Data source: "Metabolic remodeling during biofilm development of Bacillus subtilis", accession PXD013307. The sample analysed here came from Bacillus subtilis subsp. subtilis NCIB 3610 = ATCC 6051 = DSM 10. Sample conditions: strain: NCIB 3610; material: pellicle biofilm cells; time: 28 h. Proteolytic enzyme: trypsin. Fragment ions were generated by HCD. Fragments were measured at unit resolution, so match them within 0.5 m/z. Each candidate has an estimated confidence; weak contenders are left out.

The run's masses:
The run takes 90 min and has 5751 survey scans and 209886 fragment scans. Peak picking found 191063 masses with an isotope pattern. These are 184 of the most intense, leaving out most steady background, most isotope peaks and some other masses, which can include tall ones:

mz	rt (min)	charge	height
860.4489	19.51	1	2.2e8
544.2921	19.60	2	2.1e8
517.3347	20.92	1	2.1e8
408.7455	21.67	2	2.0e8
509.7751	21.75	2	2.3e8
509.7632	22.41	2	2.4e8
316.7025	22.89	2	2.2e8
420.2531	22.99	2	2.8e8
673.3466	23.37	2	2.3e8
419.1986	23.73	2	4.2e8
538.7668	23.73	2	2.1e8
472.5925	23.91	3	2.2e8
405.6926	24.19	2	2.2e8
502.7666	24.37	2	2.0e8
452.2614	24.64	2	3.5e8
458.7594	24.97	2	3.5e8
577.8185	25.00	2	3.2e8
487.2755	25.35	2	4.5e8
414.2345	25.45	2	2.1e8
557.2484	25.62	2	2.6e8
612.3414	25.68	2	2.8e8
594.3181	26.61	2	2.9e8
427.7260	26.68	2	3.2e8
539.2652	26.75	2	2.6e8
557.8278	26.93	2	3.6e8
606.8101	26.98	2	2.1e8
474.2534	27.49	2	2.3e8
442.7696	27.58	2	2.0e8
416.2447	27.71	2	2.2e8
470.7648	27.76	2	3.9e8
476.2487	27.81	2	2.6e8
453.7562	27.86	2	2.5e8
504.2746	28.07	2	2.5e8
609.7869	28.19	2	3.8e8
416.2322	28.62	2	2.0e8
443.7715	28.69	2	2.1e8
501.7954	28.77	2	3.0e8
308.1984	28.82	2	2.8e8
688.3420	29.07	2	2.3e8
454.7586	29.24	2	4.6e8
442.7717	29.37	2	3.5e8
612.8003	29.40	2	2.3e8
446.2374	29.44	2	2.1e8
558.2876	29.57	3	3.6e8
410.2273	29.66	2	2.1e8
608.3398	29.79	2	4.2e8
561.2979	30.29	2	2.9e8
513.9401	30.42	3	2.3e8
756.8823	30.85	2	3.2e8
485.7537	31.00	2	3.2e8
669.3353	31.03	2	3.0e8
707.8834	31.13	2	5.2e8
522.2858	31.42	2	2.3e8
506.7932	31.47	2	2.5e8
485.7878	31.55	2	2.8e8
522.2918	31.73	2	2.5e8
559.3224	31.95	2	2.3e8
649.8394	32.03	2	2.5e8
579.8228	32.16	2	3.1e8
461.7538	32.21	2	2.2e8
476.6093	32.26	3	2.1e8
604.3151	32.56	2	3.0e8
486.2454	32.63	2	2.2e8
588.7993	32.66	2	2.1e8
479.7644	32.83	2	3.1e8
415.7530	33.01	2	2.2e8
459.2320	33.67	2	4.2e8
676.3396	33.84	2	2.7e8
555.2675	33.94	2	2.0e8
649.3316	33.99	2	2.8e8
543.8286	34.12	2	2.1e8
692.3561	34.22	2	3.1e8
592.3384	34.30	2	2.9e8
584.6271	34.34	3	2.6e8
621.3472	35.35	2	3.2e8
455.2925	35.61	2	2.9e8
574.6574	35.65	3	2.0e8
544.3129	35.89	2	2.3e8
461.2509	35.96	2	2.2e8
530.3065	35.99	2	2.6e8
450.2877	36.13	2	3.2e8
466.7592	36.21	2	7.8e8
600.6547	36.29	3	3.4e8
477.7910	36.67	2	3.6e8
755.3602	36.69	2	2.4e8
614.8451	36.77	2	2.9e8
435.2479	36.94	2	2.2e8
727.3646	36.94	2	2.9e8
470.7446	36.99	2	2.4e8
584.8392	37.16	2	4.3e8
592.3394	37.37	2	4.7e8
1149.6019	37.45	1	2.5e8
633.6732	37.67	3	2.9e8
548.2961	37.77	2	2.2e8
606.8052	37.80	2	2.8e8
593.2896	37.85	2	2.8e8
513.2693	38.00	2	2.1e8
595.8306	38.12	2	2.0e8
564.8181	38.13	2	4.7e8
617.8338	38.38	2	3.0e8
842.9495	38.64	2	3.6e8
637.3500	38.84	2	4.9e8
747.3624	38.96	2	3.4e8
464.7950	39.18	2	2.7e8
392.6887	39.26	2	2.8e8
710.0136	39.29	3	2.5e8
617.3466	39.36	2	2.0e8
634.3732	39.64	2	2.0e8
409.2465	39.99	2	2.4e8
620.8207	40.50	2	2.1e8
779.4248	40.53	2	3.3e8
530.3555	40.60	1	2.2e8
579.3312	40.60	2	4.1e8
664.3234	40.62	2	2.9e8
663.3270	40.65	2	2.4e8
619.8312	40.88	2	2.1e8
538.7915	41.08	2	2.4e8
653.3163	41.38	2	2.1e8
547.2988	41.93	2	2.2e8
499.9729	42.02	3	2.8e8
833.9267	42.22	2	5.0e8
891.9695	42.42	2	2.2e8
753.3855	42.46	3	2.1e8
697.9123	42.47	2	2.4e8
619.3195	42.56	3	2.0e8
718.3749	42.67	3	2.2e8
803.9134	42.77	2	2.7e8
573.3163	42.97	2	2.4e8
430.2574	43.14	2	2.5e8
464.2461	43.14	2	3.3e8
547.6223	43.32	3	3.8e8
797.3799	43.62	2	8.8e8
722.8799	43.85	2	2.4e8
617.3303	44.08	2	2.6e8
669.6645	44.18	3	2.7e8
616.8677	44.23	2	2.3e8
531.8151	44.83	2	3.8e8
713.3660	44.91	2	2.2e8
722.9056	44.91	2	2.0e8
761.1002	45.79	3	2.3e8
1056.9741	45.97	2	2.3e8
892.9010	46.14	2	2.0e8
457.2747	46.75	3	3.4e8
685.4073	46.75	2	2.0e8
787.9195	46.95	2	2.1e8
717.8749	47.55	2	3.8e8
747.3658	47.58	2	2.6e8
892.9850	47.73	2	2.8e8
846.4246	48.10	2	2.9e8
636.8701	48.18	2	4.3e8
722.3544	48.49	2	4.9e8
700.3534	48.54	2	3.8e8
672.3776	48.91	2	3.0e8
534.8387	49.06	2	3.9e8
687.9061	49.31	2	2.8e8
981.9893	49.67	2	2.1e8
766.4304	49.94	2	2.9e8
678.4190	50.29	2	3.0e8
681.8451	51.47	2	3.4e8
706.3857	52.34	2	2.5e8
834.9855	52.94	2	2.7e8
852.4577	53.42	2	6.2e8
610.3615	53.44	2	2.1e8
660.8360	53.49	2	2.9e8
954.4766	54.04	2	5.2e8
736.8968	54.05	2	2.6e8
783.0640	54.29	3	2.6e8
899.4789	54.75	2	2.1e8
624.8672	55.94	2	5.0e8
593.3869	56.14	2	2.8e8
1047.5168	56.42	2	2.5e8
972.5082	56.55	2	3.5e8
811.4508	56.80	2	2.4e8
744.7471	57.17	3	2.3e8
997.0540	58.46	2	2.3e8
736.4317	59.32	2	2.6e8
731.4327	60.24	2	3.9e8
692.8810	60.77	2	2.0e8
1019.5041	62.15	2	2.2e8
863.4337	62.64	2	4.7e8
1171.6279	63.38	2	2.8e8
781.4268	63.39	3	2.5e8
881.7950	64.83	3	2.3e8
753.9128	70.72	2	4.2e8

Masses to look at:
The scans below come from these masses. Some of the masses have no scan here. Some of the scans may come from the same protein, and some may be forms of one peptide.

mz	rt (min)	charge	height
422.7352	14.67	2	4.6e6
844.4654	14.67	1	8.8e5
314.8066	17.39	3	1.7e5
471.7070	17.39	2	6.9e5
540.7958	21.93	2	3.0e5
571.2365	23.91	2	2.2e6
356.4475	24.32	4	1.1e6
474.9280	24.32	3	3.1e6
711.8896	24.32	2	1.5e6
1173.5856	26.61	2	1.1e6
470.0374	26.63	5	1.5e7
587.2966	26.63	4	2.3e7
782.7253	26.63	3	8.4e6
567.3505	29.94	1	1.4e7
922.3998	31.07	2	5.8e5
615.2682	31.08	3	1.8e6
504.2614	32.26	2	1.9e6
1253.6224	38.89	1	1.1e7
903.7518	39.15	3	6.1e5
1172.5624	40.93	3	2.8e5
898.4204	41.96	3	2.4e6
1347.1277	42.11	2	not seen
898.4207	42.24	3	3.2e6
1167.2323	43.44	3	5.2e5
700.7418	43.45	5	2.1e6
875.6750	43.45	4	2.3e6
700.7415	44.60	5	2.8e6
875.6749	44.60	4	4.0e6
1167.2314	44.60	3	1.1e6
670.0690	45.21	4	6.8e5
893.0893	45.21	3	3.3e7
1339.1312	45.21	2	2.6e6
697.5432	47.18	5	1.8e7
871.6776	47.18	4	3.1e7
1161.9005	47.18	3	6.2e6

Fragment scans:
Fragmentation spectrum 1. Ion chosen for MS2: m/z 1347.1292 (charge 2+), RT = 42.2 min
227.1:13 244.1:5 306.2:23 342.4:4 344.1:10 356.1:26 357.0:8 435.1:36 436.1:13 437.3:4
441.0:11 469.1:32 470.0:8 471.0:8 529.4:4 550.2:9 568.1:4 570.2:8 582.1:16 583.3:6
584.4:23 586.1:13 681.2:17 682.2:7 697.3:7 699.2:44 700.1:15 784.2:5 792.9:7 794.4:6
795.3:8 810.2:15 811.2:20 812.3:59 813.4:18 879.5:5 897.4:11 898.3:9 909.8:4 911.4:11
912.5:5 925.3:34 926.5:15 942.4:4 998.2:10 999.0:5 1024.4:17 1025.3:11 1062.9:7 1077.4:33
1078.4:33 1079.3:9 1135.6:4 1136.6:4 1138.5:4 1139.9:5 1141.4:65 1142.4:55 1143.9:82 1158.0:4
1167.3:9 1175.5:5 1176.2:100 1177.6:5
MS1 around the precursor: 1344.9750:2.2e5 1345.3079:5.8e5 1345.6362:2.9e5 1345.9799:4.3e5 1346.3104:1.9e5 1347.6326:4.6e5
Rank 1: LDDPEEIIVNTQGKPM[+15.9949]SPYDEMR
Match confidence: 0.99
Labelled peaks: 306.2: y2, 344.1: b3, 435.1: y3, 436.1: y3 iso1, 441.0: b4, 550.2: y4, 570.2: b5, 681.2: b6-18, 682.2: b6-18 iso1, 699.2: b6, 700.1: b6 iso1, 784.2: a7, 794.4: b7-18, 810.2: y6, 812.3: b7, 813.4: b7 iso1, 897.4: y7 or a8, 925.3: b8, 926.5: b8 iso1, 942.4: b17^2+, 998.2: y17^2+, 1024.4: b9, 1025.3: b9 iso1, 1138.5: b10, 1141.4: y9, 1142.4: y9 iso1, 1175.5: y20^2+

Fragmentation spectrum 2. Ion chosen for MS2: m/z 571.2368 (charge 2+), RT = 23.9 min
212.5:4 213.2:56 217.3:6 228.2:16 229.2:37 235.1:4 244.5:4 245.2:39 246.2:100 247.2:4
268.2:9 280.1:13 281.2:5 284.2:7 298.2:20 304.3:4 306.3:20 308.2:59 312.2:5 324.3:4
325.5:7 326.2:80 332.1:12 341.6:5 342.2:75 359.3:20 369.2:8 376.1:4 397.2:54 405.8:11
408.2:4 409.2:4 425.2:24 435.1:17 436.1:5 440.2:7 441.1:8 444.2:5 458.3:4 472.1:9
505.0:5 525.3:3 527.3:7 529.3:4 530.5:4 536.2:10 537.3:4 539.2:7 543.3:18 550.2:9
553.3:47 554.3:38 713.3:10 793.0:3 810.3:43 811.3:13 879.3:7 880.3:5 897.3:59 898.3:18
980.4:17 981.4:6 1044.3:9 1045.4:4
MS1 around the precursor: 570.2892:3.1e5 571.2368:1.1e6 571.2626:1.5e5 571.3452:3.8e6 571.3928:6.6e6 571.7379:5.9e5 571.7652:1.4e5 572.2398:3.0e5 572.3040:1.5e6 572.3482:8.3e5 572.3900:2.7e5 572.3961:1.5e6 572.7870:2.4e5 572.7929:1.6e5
Against scan 1, the neutral mass is about 1551.78 Da lighter. Recurring here: scan 1's y2, y3, y4 and y6.
Rank 1: PM[+15.9949]SPYDEMR
Match confidence: 0.99
Labelled peaks: 245.2: b2, 304.3: a3, 306.3: y2, 332.1: b3, 405.8: y6^2+, 435.1: y3, 436.1: y3 iso1, 550.2: y4, 713.3: y5, 810.3: y6, 811.3: y6 iso1, 879.3: y7-18, 897.3: y7, 898.3: y7 iso1, 1044.3: y8, 1045.4: y8 iso1

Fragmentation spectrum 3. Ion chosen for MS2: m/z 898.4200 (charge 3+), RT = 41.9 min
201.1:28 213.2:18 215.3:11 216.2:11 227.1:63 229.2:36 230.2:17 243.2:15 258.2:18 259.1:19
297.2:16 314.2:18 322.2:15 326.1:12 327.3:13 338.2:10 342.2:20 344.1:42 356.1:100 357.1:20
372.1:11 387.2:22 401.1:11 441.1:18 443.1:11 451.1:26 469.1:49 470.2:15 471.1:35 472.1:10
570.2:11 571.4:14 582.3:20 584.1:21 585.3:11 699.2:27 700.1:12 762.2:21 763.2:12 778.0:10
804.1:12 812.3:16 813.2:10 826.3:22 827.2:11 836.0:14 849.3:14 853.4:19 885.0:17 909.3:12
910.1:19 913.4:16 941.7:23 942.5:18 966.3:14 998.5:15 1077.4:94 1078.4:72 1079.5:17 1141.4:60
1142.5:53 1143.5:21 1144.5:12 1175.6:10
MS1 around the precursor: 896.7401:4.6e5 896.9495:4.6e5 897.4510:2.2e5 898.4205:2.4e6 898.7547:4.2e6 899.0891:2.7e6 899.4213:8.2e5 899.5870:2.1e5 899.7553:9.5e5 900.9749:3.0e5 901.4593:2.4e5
Same neutral mass as scan 1, in a different charge state and at about the same time. A modification may sit on another residue here, which would move the fragments between the two sites. Recurring here: that scan's b3, b4, b5, b6, b7, y9, y17^2+ and y20^2+.
Rank 1: LDDPEEIIVNTQGKPMSPYDEM[+15.9949]R
Match confidence: 0.99
Labelled peaks: 201.1: a2, 229.2: b2, 322.2: y2, 344.1: b3, 441.1: b4, 443.1: y11^3+, 451.1: y3, 570.2: b5, 571.4: y9^2+, 699.2: b6, 700.1: b6 iso1, 812.3: b7, 813.2: b7 iso1, 826.3: y6, 827.2: y6 iso1, 885.0: y15^2+, 913.4: y7, 941.7: y16^2+, 998.5: y17^2+, 1141.4: y9, 1142.5: y9 iso1, 1175.6: y20^2+

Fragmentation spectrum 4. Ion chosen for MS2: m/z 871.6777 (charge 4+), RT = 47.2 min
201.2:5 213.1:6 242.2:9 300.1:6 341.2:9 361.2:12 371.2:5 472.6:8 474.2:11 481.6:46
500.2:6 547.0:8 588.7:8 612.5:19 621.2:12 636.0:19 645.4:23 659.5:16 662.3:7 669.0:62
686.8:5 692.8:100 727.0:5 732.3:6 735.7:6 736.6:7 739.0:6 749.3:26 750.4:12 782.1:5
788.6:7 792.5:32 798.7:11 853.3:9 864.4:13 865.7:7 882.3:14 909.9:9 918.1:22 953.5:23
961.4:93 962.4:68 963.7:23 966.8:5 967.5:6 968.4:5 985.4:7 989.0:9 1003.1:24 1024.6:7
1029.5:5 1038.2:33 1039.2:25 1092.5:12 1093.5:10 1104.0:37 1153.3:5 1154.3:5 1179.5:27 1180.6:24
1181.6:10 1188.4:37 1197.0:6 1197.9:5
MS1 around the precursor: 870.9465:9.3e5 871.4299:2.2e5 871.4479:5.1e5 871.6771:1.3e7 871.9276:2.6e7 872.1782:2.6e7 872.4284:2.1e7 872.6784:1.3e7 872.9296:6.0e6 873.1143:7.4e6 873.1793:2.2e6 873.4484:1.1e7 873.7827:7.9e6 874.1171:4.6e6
Rank 1: VAAEEVENHLLAHPAVHDAAMVSMPDQFLGER
Match confidence: 0.99
Labelled peaks: 242.2: b3, 361.2: y3, 371.2: b4, 474.2: y4, 500.2: b5, 547.0: b10^2+ or y9^2+, 621.2: y5, 669.0: b19^3+, 732.3: y6-17, 749.3: y6, 750.4: y6 iso1, 864.4: y7, 909.9: b17^2+, 961.4: y8, 962.4: y8 iso1, 1038.2: b20^2+, 1092.5: y9 or b10, 1104.0: b21^2+ or b31^3+, 1153.3: b22^2+, 1179.5: y10, 1180.6: y10 iso1

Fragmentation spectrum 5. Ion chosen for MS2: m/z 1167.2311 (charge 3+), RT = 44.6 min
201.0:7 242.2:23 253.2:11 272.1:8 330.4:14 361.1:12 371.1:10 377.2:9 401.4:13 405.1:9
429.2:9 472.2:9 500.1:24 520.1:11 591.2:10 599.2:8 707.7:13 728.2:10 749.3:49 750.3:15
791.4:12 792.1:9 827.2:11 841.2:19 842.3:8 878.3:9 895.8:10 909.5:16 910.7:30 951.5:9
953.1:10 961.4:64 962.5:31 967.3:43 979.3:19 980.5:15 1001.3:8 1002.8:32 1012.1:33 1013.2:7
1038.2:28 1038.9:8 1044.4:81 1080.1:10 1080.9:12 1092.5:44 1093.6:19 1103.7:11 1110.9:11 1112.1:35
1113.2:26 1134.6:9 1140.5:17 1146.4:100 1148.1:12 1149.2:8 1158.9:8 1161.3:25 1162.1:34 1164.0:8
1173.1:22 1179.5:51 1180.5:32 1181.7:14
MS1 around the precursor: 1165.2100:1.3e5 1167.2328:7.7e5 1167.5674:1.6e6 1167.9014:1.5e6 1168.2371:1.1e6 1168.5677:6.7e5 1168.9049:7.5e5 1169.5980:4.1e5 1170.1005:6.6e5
Against scan 4, this peptide measures about 15.99 Da heavier. The peaks in common include that scan's b4, b5, b17^2+, b20^2+, y3, y6, y8 and y10.
Rank 1: VAAEEVENHLLAHPAVHDAAM[+15.9949]VSMPDQFLGER
Match confidence: 0.85
Alternatives: VAAEEVENHLLAHPAVHDAAMVSM[+15.9949]PDQFLGER [0.10]
Same sequence; the site is what is uncertain.
Labelled peaks for the first candidate: 242.2: b3, 361.1: y3, 371.1: b4, 500.1: b5, 599.2: b6, 728.2: b7, 749.3: y6, 750.3: y6 iso1, 791.4: b15^2+, 909.5: b17^2+, 910.7: y16^2+, 961.4: y8, 962.5: y8 iso1, 967.3: b18^2+, 979.3: b9, 1002.8: b19^2+, 1038.2: b20^2+, 1044.4: y19^2+, 1092.5: b10 or y9, 1148.1: y21^2+, 1179.5: y10, 1180.5: y10 iso1

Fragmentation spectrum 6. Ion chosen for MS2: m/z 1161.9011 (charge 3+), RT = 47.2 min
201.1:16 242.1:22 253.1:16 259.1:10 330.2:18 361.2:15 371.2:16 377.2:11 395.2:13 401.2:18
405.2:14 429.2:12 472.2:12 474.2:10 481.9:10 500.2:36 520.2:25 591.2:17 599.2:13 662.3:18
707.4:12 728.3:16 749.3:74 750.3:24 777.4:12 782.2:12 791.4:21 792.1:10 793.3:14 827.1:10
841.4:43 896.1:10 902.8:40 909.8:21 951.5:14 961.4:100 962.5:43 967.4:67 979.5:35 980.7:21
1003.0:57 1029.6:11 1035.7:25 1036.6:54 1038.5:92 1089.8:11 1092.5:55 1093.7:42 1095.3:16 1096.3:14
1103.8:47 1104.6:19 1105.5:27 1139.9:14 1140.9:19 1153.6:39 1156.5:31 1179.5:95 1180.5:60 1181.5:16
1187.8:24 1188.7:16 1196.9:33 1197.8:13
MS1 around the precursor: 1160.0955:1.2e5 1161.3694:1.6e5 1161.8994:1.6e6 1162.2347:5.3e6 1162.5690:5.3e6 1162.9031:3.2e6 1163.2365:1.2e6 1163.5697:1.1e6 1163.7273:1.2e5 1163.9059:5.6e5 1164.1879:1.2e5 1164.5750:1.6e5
The same neutral mass as scan 4, in a different charge state and at about the same time. Recurring here: scan 4's b3, b4, b5, y3, y4, y6, y8 and y10.
Rank 1: VAAEEVENHLLAHPAVHDAAMVSMPDQFLGER
Match confidence: 0.99
Labelled peaks: 242.1: b3, 361.2: y3, 371.2: b4, 474.2: y4, 500.2: b5, 599.2: b6, 707.4: b13^2+, 728.3: b7, 749.3: y6, 750.3: y6 iso1, 791.4: b15^2+, 841.4: b16^2+, 902.8: y16^2+, 961.4: y8, 962.5: y8 iso1, 967.4: b18^2+, 979.5: b9, 980.7: b9 iso1, 1003.0: b19^2+, 1038.5: b20^2+ or y28^3+, 1092.5: y9 or b10, 1103.8: b21^2+, 1139.9: y21^2+, 1179.5: y10, 1180.5: y10 iso1, 1196.9: y22^2+ or b23^2+

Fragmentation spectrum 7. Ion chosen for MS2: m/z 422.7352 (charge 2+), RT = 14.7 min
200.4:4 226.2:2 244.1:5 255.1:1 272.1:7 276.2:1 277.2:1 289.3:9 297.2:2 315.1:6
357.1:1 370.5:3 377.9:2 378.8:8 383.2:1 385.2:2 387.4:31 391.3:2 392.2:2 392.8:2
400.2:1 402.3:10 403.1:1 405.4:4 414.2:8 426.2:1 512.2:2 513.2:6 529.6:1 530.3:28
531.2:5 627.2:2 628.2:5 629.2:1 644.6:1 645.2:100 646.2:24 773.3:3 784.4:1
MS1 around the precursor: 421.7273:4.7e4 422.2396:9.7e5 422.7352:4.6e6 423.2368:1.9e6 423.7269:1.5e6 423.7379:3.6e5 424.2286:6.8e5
Rank 1: AKDQINR
Match confidence: 0.99
Labelled peaks: 272.1: y2-17, 289.3: y2, 297.2: b3-18, 315.1: b3, 387.4: y6^2+, 402.3: y3, 403.1: y3 iso1, 513.2: y4-17, 530.3: y4, 531.2: y4 iso1, 628.2: y5-17, 629.2: y5-17 iso1, 645.2: y5, 646.2: y5 iso1, 773.3: y6

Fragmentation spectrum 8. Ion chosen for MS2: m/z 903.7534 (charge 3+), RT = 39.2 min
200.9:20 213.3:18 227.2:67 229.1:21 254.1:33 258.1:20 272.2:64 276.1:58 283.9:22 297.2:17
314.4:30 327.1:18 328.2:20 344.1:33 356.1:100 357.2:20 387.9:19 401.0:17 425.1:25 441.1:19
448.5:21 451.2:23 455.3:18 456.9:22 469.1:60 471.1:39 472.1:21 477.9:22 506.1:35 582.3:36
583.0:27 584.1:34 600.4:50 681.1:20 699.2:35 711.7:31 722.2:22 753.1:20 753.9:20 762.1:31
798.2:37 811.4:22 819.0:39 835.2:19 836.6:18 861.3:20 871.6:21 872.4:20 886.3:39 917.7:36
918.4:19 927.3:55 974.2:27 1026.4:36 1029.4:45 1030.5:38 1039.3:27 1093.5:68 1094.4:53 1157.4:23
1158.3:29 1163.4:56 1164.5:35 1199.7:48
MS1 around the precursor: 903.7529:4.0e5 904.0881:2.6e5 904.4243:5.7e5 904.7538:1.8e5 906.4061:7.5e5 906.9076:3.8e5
Against scan 1, this peptide measures about 15.99 Da heavier. Recurring here: that scan's b3, b4 and b6. Moved by the same mass: that scan's y3 to 451.2, y9 to 1157.4.
Rank 1: LDDPEEIIVNTQGKPM[+15.9949]SPYDEM[+15.9949]R
Match confidence: 0.90
Labelled peaks: 229.1: b2, 283.9: y4^2+, 344.1: b3, 441.1: b4, 451.2: y3, 699.2: b6, 1157.4: y9

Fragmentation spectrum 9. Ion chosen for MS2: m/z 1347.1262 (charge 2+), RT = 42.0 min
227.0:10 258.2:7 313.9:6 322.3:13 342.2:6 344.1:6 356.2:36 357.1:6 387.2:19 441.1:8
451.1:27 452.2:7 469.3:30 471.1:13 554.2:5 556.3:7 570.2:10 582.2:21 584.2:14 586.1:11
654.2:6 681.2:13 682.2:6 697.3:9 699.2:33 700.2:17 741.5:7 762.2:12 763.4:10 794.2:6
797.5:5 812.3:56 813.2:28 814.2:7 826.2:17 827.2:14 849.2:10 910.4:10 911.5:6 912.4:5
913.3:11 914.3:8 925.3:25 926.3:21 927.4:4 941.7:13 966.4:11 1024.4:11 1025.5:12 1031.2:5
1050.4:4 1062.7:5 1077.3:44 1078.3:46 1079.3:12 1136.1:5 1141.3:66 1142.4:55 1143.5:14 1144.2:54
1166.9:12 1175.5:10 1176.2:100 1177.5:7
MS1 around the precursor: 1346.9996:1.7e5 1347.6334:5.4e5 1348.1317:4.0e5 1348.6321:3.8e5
Same neutral mass as scan 3, in a different charge state and at about the same time. The peaks in common include that scan's b5, b6, b7, y3, y6, y7, y9 and y20^2+.
Rank 1: LDDPEEIIVNTQGKPMSPYDEM[+15.9949]R
Match confidence: 0.99
Labelled peaks: 344.1: b3, 441.1: b4, 451.1: y3, 452.2: y3 iso1, 570.2: b5, 681.2: b6-18, 699.2: b6, 700.2: b6 iso1, 794.2: b7-18, 812.3: b7, 813.2: b7 iso1, 826.2: y6, 913.3: y7, 914.3: y7 iso1, 925.3: b8, 1024.4: b9, 1141.3: y9, 1142.4: y9 iso1, 1175.5: y20^2+

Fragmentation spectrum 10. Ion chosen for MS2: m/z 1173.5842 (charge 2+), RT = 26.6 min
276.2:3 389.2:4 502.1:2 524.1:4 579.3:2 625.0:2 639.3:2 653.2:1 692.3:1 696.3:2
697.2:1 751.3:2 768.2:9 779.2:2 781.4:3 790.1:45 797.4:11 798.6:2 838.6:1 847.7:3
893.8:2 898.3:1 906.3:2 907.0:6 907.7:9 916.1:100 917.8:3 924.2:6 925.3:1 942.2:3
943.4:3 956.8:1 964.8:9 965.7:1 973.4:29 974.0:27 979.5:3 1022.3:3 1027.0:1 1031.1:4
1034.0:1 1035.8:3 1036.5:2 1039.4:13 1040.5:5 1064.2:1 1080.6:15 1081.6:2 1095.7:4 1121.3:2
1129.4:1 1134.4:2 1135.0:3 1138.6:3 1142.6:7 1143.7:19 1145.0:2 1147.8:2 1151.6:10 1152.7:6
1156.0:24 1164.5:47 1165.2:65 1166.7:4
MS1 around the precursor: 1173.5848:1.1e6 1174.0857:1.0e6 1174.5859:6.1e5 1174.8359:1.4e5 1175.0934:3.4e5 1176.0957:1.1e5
Rank 1: VWDDHDRDVKPGETGHLLTR
Match confidence: 0.99
Labelled peaks: 276.2: y2, 389.2: y3, 639.3: y5, 653.2: b5, 696.3: y6, 697.2: y6 iso1, 768.2: b6, 790.1: y14^2+, 797.4: y7, 798.6: y7 iso1, 906.3: b7-18, 916.1: y16^2+, 973.4: y17^2+, 1022.3: b8-17, 1031.1: y18^2+, 1039.4: b8, 1040.5: b8 iso1, 1080.6: y10, 1081.6: y10 iso1, 1164.5: prec-18^2+

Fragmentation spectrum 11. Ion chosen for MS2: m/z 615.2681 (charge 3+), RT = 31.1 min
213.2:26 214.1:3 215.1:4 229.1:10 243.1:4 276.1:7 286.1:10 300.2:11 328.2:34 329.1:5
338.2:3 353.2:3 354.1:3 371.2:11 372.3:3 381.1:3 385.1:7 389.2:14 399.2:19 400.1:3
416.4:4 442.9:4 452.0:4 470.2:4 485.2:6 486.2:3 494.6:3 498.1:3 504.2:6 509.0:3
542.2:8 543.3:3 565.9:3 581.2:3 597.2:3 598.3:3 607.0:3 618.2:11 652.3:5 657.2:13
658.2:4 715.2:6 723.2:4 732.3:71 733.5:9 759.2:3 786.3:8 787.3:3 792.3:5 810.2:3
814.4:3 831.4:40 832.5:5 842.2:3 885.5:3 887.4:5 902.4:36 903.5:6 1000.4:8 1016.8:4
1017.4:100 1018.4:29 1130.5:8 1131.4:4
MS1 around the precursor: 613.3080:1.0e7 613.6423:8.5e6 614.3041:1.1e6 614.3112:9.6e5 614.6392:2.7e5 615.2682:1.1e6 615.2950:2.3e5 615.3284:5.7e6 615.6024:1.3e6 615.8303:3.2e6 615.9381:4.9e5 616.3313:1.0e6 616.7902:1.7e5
Rank 1: AEEHNAASFTEDGFYR
Match confidence: 0.99
Labelled peaks: 338.2: y2, 485.2: y3, 542.2: y4, 543.3: y4 iso1, 581.2: b5, 652.3: b6, 657.2: y5, 658.2: y5 iso1, 723.2: b7, 786.3: y6, 787.3: y6 iso1, 810.2: b8, 887.4: y7, 1017.4: y8-17, 1018.4: y8-17 iso1

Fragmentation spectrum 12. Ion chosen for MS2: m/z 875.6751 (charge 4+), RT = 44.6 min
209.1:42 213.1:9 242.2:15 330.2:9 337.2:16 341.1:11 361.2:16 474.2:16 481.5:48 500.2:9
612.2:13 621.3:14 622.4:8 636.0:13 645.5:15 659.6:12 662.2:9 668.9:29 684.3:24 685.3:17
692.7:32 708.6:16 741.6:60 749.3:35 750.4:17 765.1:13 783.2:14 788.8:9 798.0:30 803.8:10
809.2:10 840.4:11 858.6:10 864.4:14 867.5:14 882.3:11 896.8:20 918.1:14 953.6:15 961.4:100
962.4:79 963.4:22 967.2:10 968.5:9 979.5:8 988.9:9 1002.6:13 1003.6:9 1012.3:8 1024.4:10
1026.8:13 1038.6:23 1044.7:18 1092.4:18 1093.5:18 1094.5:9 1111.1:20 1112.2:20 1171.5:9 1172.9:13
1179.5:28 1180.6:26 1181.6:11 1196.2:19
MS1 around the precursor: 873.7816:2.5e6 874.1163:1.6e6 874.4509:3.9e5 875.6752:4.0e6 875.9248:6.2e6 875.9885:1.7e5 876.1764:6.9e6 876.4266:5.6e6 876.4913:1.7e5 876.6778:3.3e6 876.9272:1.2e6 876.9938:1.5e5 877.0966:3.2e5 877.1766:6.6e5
The same neutral mass as scan 5, at another charge and at about the same time. The peaks in common include that scan's b5, b9, b18^2+, b19^2+, y3, y6, y8 and y10.
Rank 1: VAAEEVENHLLAHPAVHDAAM[+15.9949]VSMPDQFLGER
Match confidence: 0.95
Labelled peaks: 242.2: b3, 361.2: y3, 474.2: y4, 481.5: y8^2+, 500.2: b5, 621.3: y5, 692.7: b20^3+, 741.6: b21^3+ or y20^3+, 749.3: y6, 750.4: y6 iso1, 864.4: y7, 961.4: y8, 967.2: b18^2+, 979.5: b9, 1002.6: b19^2+, 1092.4: y9 or b10, 1179.5: y10, 1180.6: y10 iso1

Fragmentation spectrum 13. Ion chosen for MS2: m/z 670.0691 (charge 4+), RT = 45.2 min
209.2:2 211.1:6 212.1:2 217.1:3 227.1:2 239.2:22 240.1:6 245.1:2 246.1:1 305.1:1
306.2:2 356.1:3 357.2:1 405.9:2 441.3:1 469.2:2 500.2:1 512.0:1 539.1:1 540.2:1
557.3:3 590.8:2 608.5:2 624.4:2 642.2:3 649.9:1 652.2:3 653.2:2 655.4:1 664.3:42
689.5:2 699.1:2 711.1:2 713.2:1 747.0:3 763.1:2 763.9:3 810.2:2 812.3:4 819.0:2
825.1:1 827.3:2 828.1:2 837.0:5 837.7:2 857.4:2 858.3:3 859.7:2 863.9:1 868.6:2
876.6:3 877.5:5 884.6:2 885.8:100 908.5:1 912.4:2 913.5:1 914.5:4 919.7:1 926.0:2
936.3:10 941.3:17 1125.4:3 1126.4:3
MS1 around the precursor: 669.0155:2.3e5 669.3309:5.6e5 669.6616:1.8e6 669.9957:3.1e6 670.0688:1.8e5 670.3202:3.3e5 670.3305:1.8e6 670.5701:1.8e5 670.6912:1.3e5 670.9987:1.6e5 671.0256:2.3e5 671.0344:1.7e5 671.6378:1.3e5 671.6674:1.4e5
Rank 1: LDDPEEIIVNTQGKPMSPYDEMR
Match confidence: 0.90
Labelled peaks: 211.1: b2-18, 405.9: y6^2+, 812.3: b7, 1125.4: y9, 1126.4: y9 iso1

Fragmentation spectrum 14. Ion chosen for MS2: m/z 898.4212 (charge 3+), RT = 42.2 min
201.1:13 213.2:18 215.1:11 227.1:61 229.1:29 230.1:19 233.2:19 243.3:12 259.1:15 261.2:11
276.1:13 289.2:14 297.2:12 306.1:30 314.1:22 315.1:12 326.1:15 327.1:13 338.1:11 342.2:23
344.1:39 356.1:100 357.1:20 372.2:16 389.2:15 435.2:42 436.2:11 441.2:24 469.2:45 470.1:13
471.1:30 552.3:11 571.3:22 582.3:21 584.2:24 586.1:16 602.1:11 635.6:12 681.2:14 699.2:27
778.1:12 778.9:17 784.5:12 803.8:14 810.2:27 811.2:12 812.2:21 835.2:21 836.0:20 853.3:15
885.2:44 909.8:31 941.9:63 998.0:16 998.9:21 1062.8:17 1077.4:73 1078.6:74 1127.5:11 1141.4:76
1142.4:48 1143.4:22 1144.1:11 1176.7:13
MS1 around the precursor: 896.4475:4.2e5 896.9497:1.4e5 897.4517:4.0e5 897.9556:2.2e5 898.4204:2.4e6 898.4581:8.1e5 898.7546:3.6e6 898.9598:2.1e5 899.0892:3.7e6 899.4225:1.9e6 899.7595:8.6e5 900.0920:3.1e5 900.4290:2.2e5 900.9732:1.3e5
The same neutral mass as scan 1, at another charge and at about the same time. Recurring here: that scan's b4, b6, b7, y2, y3, y6, y9 and y17^2+.
Rank 1: LDDPEEIIVNTQGKPM[+15.9949]SPYDEMR
Match confidence: 0.99
Labelled peaks: 201.1: a2, 229.1: b2, 306.1: y2, 326.1: b3-18, 344.1: b3, 435.2: y3, 436.2: y3 iso1, 441.2: b4, 571.3: y9^2+, 681.2: b6-18, 699.2: b6, 810.2: y6, 811.2: y6 iso1, 812.2: b7, 835.2: y14^2+, 885.2: y15^2+, 941.9: y16^2+, 998.0: y17^2+, 1062.8: y18^2+, 1141.4: y9, 1142.4: y9 iso1

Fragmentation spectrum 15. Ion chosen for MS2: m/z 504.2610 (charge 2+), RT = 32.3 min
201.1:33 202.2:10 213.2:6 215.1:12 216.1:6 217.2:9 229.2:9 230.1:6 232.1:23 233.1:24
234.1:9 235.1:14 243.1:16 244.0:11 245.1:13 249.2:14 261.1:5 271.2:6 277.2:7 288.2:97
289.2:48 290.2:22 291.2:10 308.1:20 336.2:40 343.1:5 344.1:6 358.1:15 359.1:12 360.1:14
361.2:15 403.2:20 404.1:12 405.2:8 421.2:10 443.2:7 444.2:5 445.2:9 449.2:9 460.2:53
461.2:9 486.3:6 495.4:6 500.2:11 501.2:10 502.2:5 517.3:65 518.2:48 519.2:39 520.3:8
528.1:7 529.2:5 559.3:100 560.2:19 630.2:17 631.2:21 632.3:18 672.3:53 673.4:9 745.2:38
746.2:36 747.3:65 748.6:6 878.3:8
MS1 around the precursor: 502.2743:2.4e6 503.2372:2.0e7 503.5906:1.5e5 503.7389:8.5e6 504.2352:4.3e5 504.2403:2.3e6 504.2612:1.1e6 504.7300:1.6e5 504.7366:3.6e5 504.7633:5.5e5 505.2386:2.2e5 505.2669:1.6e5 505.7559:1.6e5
Rank 1: DGYIVVEGR
Match confidence: 0.99
Labelled peaks: 215.1: y2-17, 232.1: y2, 271.2: y5-18^2+, 308.1: a3, 336.2: b3, 343.1: y3-18, 344.1: y3-17, 361.2: y3, 421.2: a4, 443.2: y4-17, 449.2: b4, 460.2: y4, 461.2: y4 iso1, 495.4: prec-18^2+, 559.3: y5, 560.2: y5 iso1, 672.3: y6, 673.4: y6 iso1

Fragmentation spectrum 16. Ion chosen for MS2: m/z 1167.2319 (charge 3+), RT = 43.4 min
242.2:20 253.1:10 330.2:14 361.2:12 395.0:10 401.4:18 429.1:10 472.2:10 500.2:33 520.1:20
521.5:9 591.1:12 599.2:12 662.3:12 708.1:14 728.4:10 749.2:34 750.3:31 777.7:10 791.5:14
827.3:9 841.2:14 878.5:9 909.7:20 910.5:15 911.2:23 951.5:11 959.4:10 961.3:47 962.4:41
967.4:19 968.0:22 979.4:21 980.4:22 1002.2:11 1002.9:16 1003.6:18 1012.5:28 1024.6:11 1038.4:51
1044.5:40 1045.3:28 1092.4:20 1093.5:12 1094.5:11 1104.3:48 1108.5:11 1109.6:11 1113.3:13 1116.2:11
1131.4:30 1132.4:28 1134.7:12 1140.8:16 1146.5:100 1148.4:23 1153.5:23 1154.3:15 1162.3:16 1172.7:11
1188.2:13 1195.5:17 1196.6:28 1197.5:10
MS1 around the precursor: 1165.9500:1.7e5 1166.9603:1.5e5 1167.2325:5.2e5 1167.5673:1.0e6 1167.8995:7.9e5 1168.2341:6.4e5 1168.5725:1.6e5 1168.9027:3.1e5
The same precursor as scan 5. A modification may sit on another residue here, which would move the fragments between the two sites. Recurring here: scan 5's b17^2+, b19^2+, b20^2+, y3, y6, y8, y19^2+ and y21^2+.
Rank 1: VAAEEVENHLLAHPAVHDAAMVSM[+15.9949]PDQFLGER
Match confidence: 0.98
Labelled peaks: 242.2: b3, 361.2: y3, 500.2: b5, 599.2: b6, 728.4: b7, 749.2: y6, 791.5: b15^2+, 909.7: b17^2+, 961.3: y8, 968.0: y26^3+, 979.4: b9, 1002.9: b19^2+, 1038.4: b20^2+, 1044.5: y19^2+, 1092.4: b10, 1093.5: b10 iso1, 1108.5: y9, 1148.4: y21^2+, 1195.5: y10, 1196.6: b23^2+

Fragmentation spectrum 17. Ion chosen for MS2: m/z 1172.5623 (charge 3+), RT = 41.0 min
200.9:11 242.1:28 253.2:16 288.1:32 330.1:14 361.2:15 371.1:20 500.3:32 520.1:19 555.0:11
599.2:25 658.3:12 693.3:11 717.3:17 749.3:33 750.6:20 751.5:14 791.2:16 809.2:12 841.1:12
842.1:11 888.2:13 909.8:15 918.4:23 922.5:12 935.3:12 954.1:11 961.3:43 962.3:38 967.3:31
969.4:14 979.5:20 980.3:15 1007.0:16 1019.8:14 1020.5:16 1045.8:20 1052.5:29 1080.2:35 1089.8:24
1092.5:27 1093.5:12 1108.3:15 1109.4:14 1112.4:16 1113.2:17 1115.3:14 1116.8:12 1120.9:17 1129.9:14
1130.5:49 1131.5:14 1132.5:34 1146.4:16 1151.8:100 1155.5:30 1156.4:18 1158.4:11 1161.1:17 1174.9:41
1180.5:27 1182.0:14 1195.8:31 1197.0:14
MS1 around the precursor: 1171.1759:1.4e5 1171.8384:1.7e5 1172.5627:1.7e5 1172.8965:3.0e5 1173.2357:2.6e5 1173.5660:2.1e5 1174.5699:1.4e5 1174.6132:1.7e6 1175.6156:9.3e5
Against scan 16, the neutral mass is about 15.99 Da heavier. The peaks in common include that scan's b5, b6, b9, b10, y3, y6, y8 and y9.
Rank 1: VAAEEVENHLLAHPAVHDAAM[+15.9949]VSM[+15.9949]PDQFLGER
Match confidence: 0.99
Labelled peaks: 242.1: b3, 361.2: y3, 371.1: b4, 500.3: b5, 599.2: b6, 749.3: y6, 841.1: b16^2+, 918.4: y16^2+, 961.3: y8, 967.3: b18^2+, 979.5: b9, 980.3: b9 iso1, 1092.5: b10, 1093.5: b10 iso1, 1108.3: y9, 1120.9: y20^2+, 1161.1: b22^2+, 1195.8: b23-18^2+ or y10

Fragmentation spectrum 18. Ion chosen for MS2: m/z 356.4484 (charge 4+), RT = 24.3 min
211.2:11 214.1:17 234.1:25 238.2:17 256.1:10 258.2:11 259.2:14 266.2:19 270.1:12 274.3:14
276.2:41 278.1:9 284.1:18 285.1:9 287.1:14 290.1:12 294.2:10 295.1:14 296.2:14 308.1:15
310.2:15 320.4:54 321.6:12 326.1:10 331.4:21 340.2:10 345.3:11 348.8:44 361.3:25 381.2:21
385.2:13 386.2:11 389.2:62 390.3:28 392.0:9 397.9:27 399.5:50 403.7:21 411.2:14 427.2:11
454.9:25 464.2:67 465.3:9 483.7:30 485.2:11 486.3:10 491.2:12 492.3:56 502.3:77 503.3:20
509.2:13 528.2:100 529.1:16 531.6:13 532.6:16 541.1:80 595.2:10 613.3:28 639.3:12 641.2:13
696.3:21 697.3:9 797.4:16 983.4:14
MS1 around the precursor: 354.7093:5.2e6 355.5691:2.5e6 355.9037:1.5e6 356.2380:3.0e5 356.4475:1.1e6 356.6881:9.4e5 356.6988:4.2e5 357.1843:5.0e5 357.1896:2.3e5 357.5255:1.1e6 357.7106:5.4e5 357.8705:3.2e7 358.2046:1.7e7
Against scan 10, this peptide measures about 923.39 Da lighter. Recurring here: scan 10's y2, y3, y5, y6 and y7.
Rank 1: DVKPGETGHLLTR
Match confidence: 0.99
Labelled peaks: 276.2: y2, 320.4: y5^2+, 326.1: b3-17, 348.8: y6^2+, 389.2: y3, 399.5: y7^2+, 464.2: y8^2+, 492.3: y9^2+, 502.3: y4, 503.3: y4 iso1, 541.1: y10^2+, 639.3: y5, 696.3: y6, 697.3: y6 iso1, 797.4: y7, 983.4: y9

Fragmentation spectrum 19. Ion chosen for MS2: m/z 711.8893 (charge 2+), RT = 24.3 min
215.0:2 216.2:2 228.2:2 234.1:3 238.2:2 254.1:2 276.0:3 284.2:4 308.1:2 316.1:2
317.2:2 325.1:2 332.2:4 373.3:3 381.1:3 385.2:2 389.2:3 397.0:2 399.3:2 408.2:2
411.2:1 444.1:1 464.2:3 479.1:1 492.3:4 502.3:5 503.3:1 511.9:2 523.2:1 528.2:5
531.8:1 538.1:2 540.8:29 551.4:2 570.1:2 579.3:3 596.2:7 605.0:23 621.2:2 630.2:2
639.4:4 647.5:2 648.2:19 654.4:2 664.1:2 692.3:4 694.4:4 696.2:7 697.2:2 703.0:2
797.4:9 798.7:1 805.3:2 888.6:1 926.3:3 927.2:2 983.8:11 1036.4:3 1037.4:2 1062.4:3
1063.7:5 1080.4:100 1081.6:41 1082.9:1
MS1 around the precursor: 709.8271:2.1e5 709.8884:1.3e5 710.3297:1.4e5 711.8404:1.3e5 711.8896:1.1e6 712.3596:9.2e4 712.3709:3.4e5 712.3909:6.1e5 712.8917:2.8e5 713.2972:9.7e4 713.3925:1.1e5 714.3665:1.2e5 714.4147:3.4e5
Same neutral mass as scan 18, at another charge and at about the same time. The peaks in common include that scan's y3, y4, y5, y6, y7, y9, y9^2+ and y10^2+.
Rank 1: DVKPGETGHLLTR
Match confidence: 0.99
Labelled peaks: 215.0: b2, 276.0: y2, 389.2: y3, 492.3: y9^2+, 502.3: y4, 503.3: y4 iso1, 540.8: y10^2+, 605.0: y11^2+, 639.4: y5, 654.4: y12^2+, 696.2: y6, 697.2: y6 iso1, 797.4: y7, 926.3: y8, 927.2: y8 iso1, 983.8: y9, 1062.4: y10-18, 1080.4: y10, 1081.6: y10 iso1

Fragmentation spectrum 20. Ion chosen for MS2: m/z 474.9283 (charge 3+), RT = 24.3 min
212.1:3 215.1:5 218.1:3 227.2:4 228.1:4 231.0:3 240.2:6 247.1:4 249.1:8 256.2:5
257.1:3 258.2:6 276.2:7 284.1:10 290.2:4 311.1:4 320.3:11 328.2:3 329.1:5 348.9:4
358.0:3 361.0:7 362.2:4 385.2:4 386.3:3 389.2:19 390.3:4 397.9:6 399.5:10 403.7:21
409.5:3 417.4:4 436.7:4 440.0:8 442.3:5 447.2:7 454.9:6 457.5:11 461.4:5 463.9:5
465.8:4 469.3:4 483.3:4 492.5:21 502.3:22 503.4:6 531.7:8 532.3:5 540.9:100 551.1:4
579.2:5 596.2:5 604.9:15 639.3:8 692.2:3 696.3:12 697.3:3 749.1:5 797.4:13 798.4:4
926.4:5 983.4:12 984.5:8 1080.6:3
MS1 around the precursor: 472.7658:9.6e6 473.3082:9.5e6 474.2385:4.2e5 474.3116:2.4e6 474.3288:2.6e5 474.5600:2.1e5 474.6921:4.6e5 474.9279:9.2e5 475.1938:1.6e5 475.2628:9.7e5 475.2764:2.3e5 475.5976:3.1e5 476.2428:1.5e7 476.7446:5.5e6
The same neutral mass as scan 19, in a different charge state and at about the same time. Recurring here: scan 19's y6, y7, y8, y9, y9^2+, y10, y10^2+ and y11^2+.
Rank 1: DVKPGETGHLLTR
Match confidence: 0.99
Labelled peaks: 215.1: b2, 276.2: y2, 320.3: y5^2+, 389.2: y3, 390.3: y3 iso1, 399.5: y7^2+, 403.7: y11^3+, 463.9: y8^2+, 492.5: y9^2+, 502.3: y4, 503.4: y4 iso1, 540.9: y10^2+, 604.9: y11^2+, 639.3: y5, 696.3: y6, 697.3: y6 iso1, 797.4: y7, 798.4: y7 iso1, 926.4: y8, 983.4: y9, 984.5: y9 iso1, 1080.6: y10

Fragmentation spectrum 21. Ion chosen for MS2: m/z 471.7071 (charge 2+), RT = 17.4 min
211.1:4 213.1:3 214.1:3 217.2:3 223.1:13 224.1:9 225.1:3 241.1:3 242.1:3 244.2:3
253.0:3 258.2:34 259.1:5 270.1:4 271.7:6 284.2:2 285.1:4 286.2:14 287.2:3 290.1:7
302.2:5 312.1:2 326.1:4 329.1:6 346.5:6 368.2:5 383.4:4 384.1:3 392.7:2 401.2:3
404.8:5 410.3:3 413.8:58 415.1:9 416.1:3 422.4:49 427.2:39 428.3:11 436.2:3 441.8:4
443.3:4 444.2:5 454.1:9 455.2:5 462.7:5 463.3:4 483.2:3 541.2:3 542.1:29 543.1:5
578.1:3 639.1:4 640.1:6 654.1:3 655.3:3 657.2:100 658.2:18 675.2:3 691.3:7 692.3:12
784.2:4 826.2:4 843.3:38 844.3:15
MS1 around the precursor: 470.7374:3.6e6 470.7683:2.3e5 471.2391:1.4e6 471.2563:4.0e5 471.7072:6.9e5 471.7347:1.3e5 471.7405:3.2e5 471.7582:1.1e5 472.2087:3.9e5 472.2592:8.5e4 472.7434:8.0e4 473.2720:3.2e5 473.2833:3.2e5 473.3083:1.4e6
Rank 1: VWDDHDR
Match confidence: 0.99
Labelled peaks: 258.2: a2, 286.2: b2, 290.1: y2, 401.2: b3, 422.4: y6^2+, 427.2: y3, 428.3: y3 iso1, 542.1: y4, 543.1: y4 iso1, 657.2: y5, 658.2: y5 iso1, 843.3: y6, 844.3: y6 iso1

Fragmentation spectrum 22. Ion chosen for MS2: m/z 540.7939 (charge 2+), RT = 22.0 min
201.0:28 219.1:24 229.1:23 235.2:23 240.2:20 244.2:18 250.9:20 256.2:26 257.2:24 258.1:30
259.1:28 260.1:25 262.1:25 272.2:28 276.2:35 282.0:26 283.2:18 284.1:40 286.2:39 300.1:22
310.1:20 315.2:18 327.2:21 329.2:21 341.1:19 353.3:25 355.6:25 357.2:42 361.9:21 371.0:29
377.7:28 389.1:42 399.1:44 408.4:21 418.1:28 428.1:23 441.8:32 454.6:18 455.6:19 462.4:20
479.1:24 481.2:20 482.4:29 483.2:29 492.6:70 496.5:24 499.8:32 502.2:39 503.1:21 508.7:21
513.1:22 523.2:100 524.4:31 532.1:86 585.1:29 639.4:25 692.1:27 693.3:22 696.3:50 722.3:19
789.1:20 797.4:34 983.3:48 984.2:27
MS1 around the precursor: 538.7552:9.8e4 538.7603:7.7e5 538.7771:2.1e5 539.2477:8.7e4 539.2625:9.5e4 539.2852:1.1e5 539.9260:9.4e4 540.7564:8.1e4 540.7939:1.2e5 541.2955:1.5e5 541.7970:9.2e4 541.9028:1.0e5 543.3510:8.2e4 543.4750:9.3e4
Against scan 20, this peptide measures about 342.19 Da lighter. Shared peaks include that scan's y3, y4, y5, y6, y7, y7^2+, y9 and y9^2+.
Rank 1: PGETGHLLTR
Match confidence: 0.99
Labelled peaks: 256.2: a3, 258.1: y2-18, 276.2: y2, 284.1: b3, 389.1: y3, 399.1: y7^2+, 441.8: b5, 492.6: y9^2+, 502.2: y4, 532.1: prec-18^2+, 639.4: y5, 692.1: b7, 696.3: y6, 797.4: y7, 983.3: y9, 984.2: y9 iso1

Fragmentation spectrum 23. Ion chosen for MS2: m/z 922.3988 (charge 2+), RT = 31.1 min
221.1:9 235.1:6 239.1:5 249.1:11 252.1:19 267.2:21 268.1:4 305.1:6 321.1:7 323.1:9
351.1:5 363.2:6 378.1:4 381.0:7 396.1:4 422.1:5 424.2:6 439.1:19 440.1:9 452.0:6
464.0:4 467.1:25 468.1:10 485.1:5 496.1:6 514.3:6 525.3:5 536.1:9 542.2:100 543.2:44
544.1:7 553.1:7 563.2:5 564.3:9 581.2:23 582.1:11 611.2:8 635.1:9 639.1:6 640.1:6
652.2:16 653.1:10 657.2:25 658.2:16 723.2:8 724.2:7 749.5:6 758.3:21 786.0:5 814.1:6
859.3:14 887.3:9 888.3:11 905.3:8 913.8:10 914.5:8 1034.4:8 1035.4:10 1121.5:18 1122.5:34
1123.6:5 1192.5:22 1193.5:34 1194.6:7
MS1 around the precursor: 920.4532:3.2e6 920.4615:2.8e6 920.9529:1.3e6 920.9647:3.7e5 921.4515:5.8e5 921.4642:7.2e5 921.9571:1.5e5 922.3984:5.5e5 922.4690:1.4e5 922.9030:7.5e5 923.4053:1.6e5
The same neutral mass as scan 11, at another charge and at about the same time. The peaks in common include that scan's b5, b6, b7, y3, y4, y5 and y7.
Rank 1: AEEHNAASFTEDGFYR
Match confidence: 0.99
Labelled peaks: 321.1: y2-17, 439.1: a4, 467.1: b4, 485.1: y3, 542.2: y4, 543.2: y4 iso1, 553.1: a5, 563.2: b5-18, 581.2: b5, 582.1: b5 iso1, 635.1: b6-17, 639.1: y5-18, 640.1: y5-17, 652.2: b6, 657.2: y5, 723.2: b7, 887.3: y7, 1034.4: y8, 1121.5: y9, 1192.5: y10

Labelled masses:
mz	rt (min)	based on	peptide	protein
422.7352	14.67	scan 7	AKDQINR	dhbE
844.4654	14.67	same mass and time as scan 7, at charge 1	AKDQINR	dhbE
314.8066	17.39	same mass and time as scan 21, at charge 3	VWDDHDR	dhbE
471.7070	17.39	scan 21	VWDDHDR	dhbE
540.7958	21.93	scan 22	PGETGHLLTR	dhbE
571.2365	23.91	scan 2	PM[+15.9949]SPYDEMR	dhbE
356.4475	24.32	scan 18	DVKPGETGHLLTR	dhbE
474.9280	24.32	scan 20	DVKPGETGHLLTR	dhbE
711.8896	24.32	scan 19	DVKPGETGHLLTR	dhbE
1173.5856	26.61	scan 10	VWDDHDRDVKPGETGHLLTR	dhbE
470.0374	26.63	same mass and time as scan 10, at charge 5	VWDDHDRDVKPGETGHLLTR	dhbE
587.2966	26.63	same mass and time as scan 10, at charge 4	VWDDHDRDVKPGETGHLLTR	dhbE
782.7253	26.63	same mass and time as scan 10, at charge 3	VWDDHDRDVKPGETGHLLTR	dhbE
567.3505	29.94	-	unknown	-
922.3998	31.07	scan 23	AEEHNAASFTEDGFYR	dhbE
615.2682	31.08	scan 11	AEEHNAASFTEDGFYR	dhbE
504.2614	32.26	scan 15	DGYIVVEGR	dhbE
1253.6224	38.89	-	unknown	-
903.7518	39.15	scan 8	LDDPEEIIVNTQGKPM[+15.9949]SPYDEM[+15.9949]R	dhbE
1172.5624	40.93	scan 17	VAAEEVENHLLAHPAVHDAAM[+15.9949]VSM[+15.9949]PDQFLGER	dhbE
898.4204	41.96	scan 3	LDDPEEIIVNTQGKPMSPYDEM[+15.9949]R	dhbE
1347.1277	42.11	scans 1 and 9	LDDPEEIIVNTQGKPM[+15.9949]SPYDEMR	dhbE
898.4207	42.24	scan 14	LDDPEEIIVNTQGKPM[+15.9949]SPYDEMR	dhbE
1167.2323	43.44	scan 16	VAAEEVENHLLAHPAVHDAAMVSM[+15.9949]PDQFLGER	dhbE
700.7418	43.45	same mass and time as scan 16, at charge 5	VAAEEVENHLLAHPAVHDAAMVSM[+15.9949]PDQFLGER	dhbE
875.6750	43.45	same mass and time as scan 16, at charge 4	VAAEEVENHLLAHPAVHDAAMVSM[+15.9949]PDQFLGER	dhbE
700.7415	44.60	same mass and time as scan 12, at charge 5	VAAEEVENHLLAHPAVHDAAM[+15.9949]VSMPDQFLGER	dhbE
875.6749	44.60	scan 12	VAAEEVENHLLAHPAVHDAAM[+15.9949]VSMPDQFLGER	dhbE
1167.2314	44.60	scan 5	VAAEEVENHLLAHPAVHDAAM[+15.9949]VSMPDQFLGER (site uncertain)	dhbE
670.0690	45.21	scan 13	LDDPEEIIVNTQGKPMSPYDEMR	dhbE
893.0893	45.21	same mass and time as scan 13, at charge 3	LDDPEEIIVNTQGKPMSPYDEMR	dhbE
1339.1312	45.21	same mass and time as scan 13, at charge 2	LDDPEEIIVNTQGKPMSPYDEMR	dhbE
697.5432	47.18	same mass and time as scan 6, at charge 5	VAAEEVENHLLAHPAVHDAAMVSMPDQFLGER	dhbE
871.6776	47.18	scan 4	VAAEEVENHLLAHPAVHDAAMVSMPDQFLGER	dhbE
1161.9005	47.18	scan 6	VAAEEVENHLLAHPAVHDAAMVSMPDQFLGER	dhbE

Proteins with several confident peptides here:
- Scans 1, 2, 3, 4, 5, 6, 7, 8, 9, 10, 11, 12, 13, 14, 15, 16, 17, 18, 19, 20, 21, 22 and 23: 10 peptides of 2,3-dihydroxybenzoate-AMP ligase (dhbE, P40871). These scans cover residues 342-384, 395-410, 420-435 and 440-471 of its 539 residues.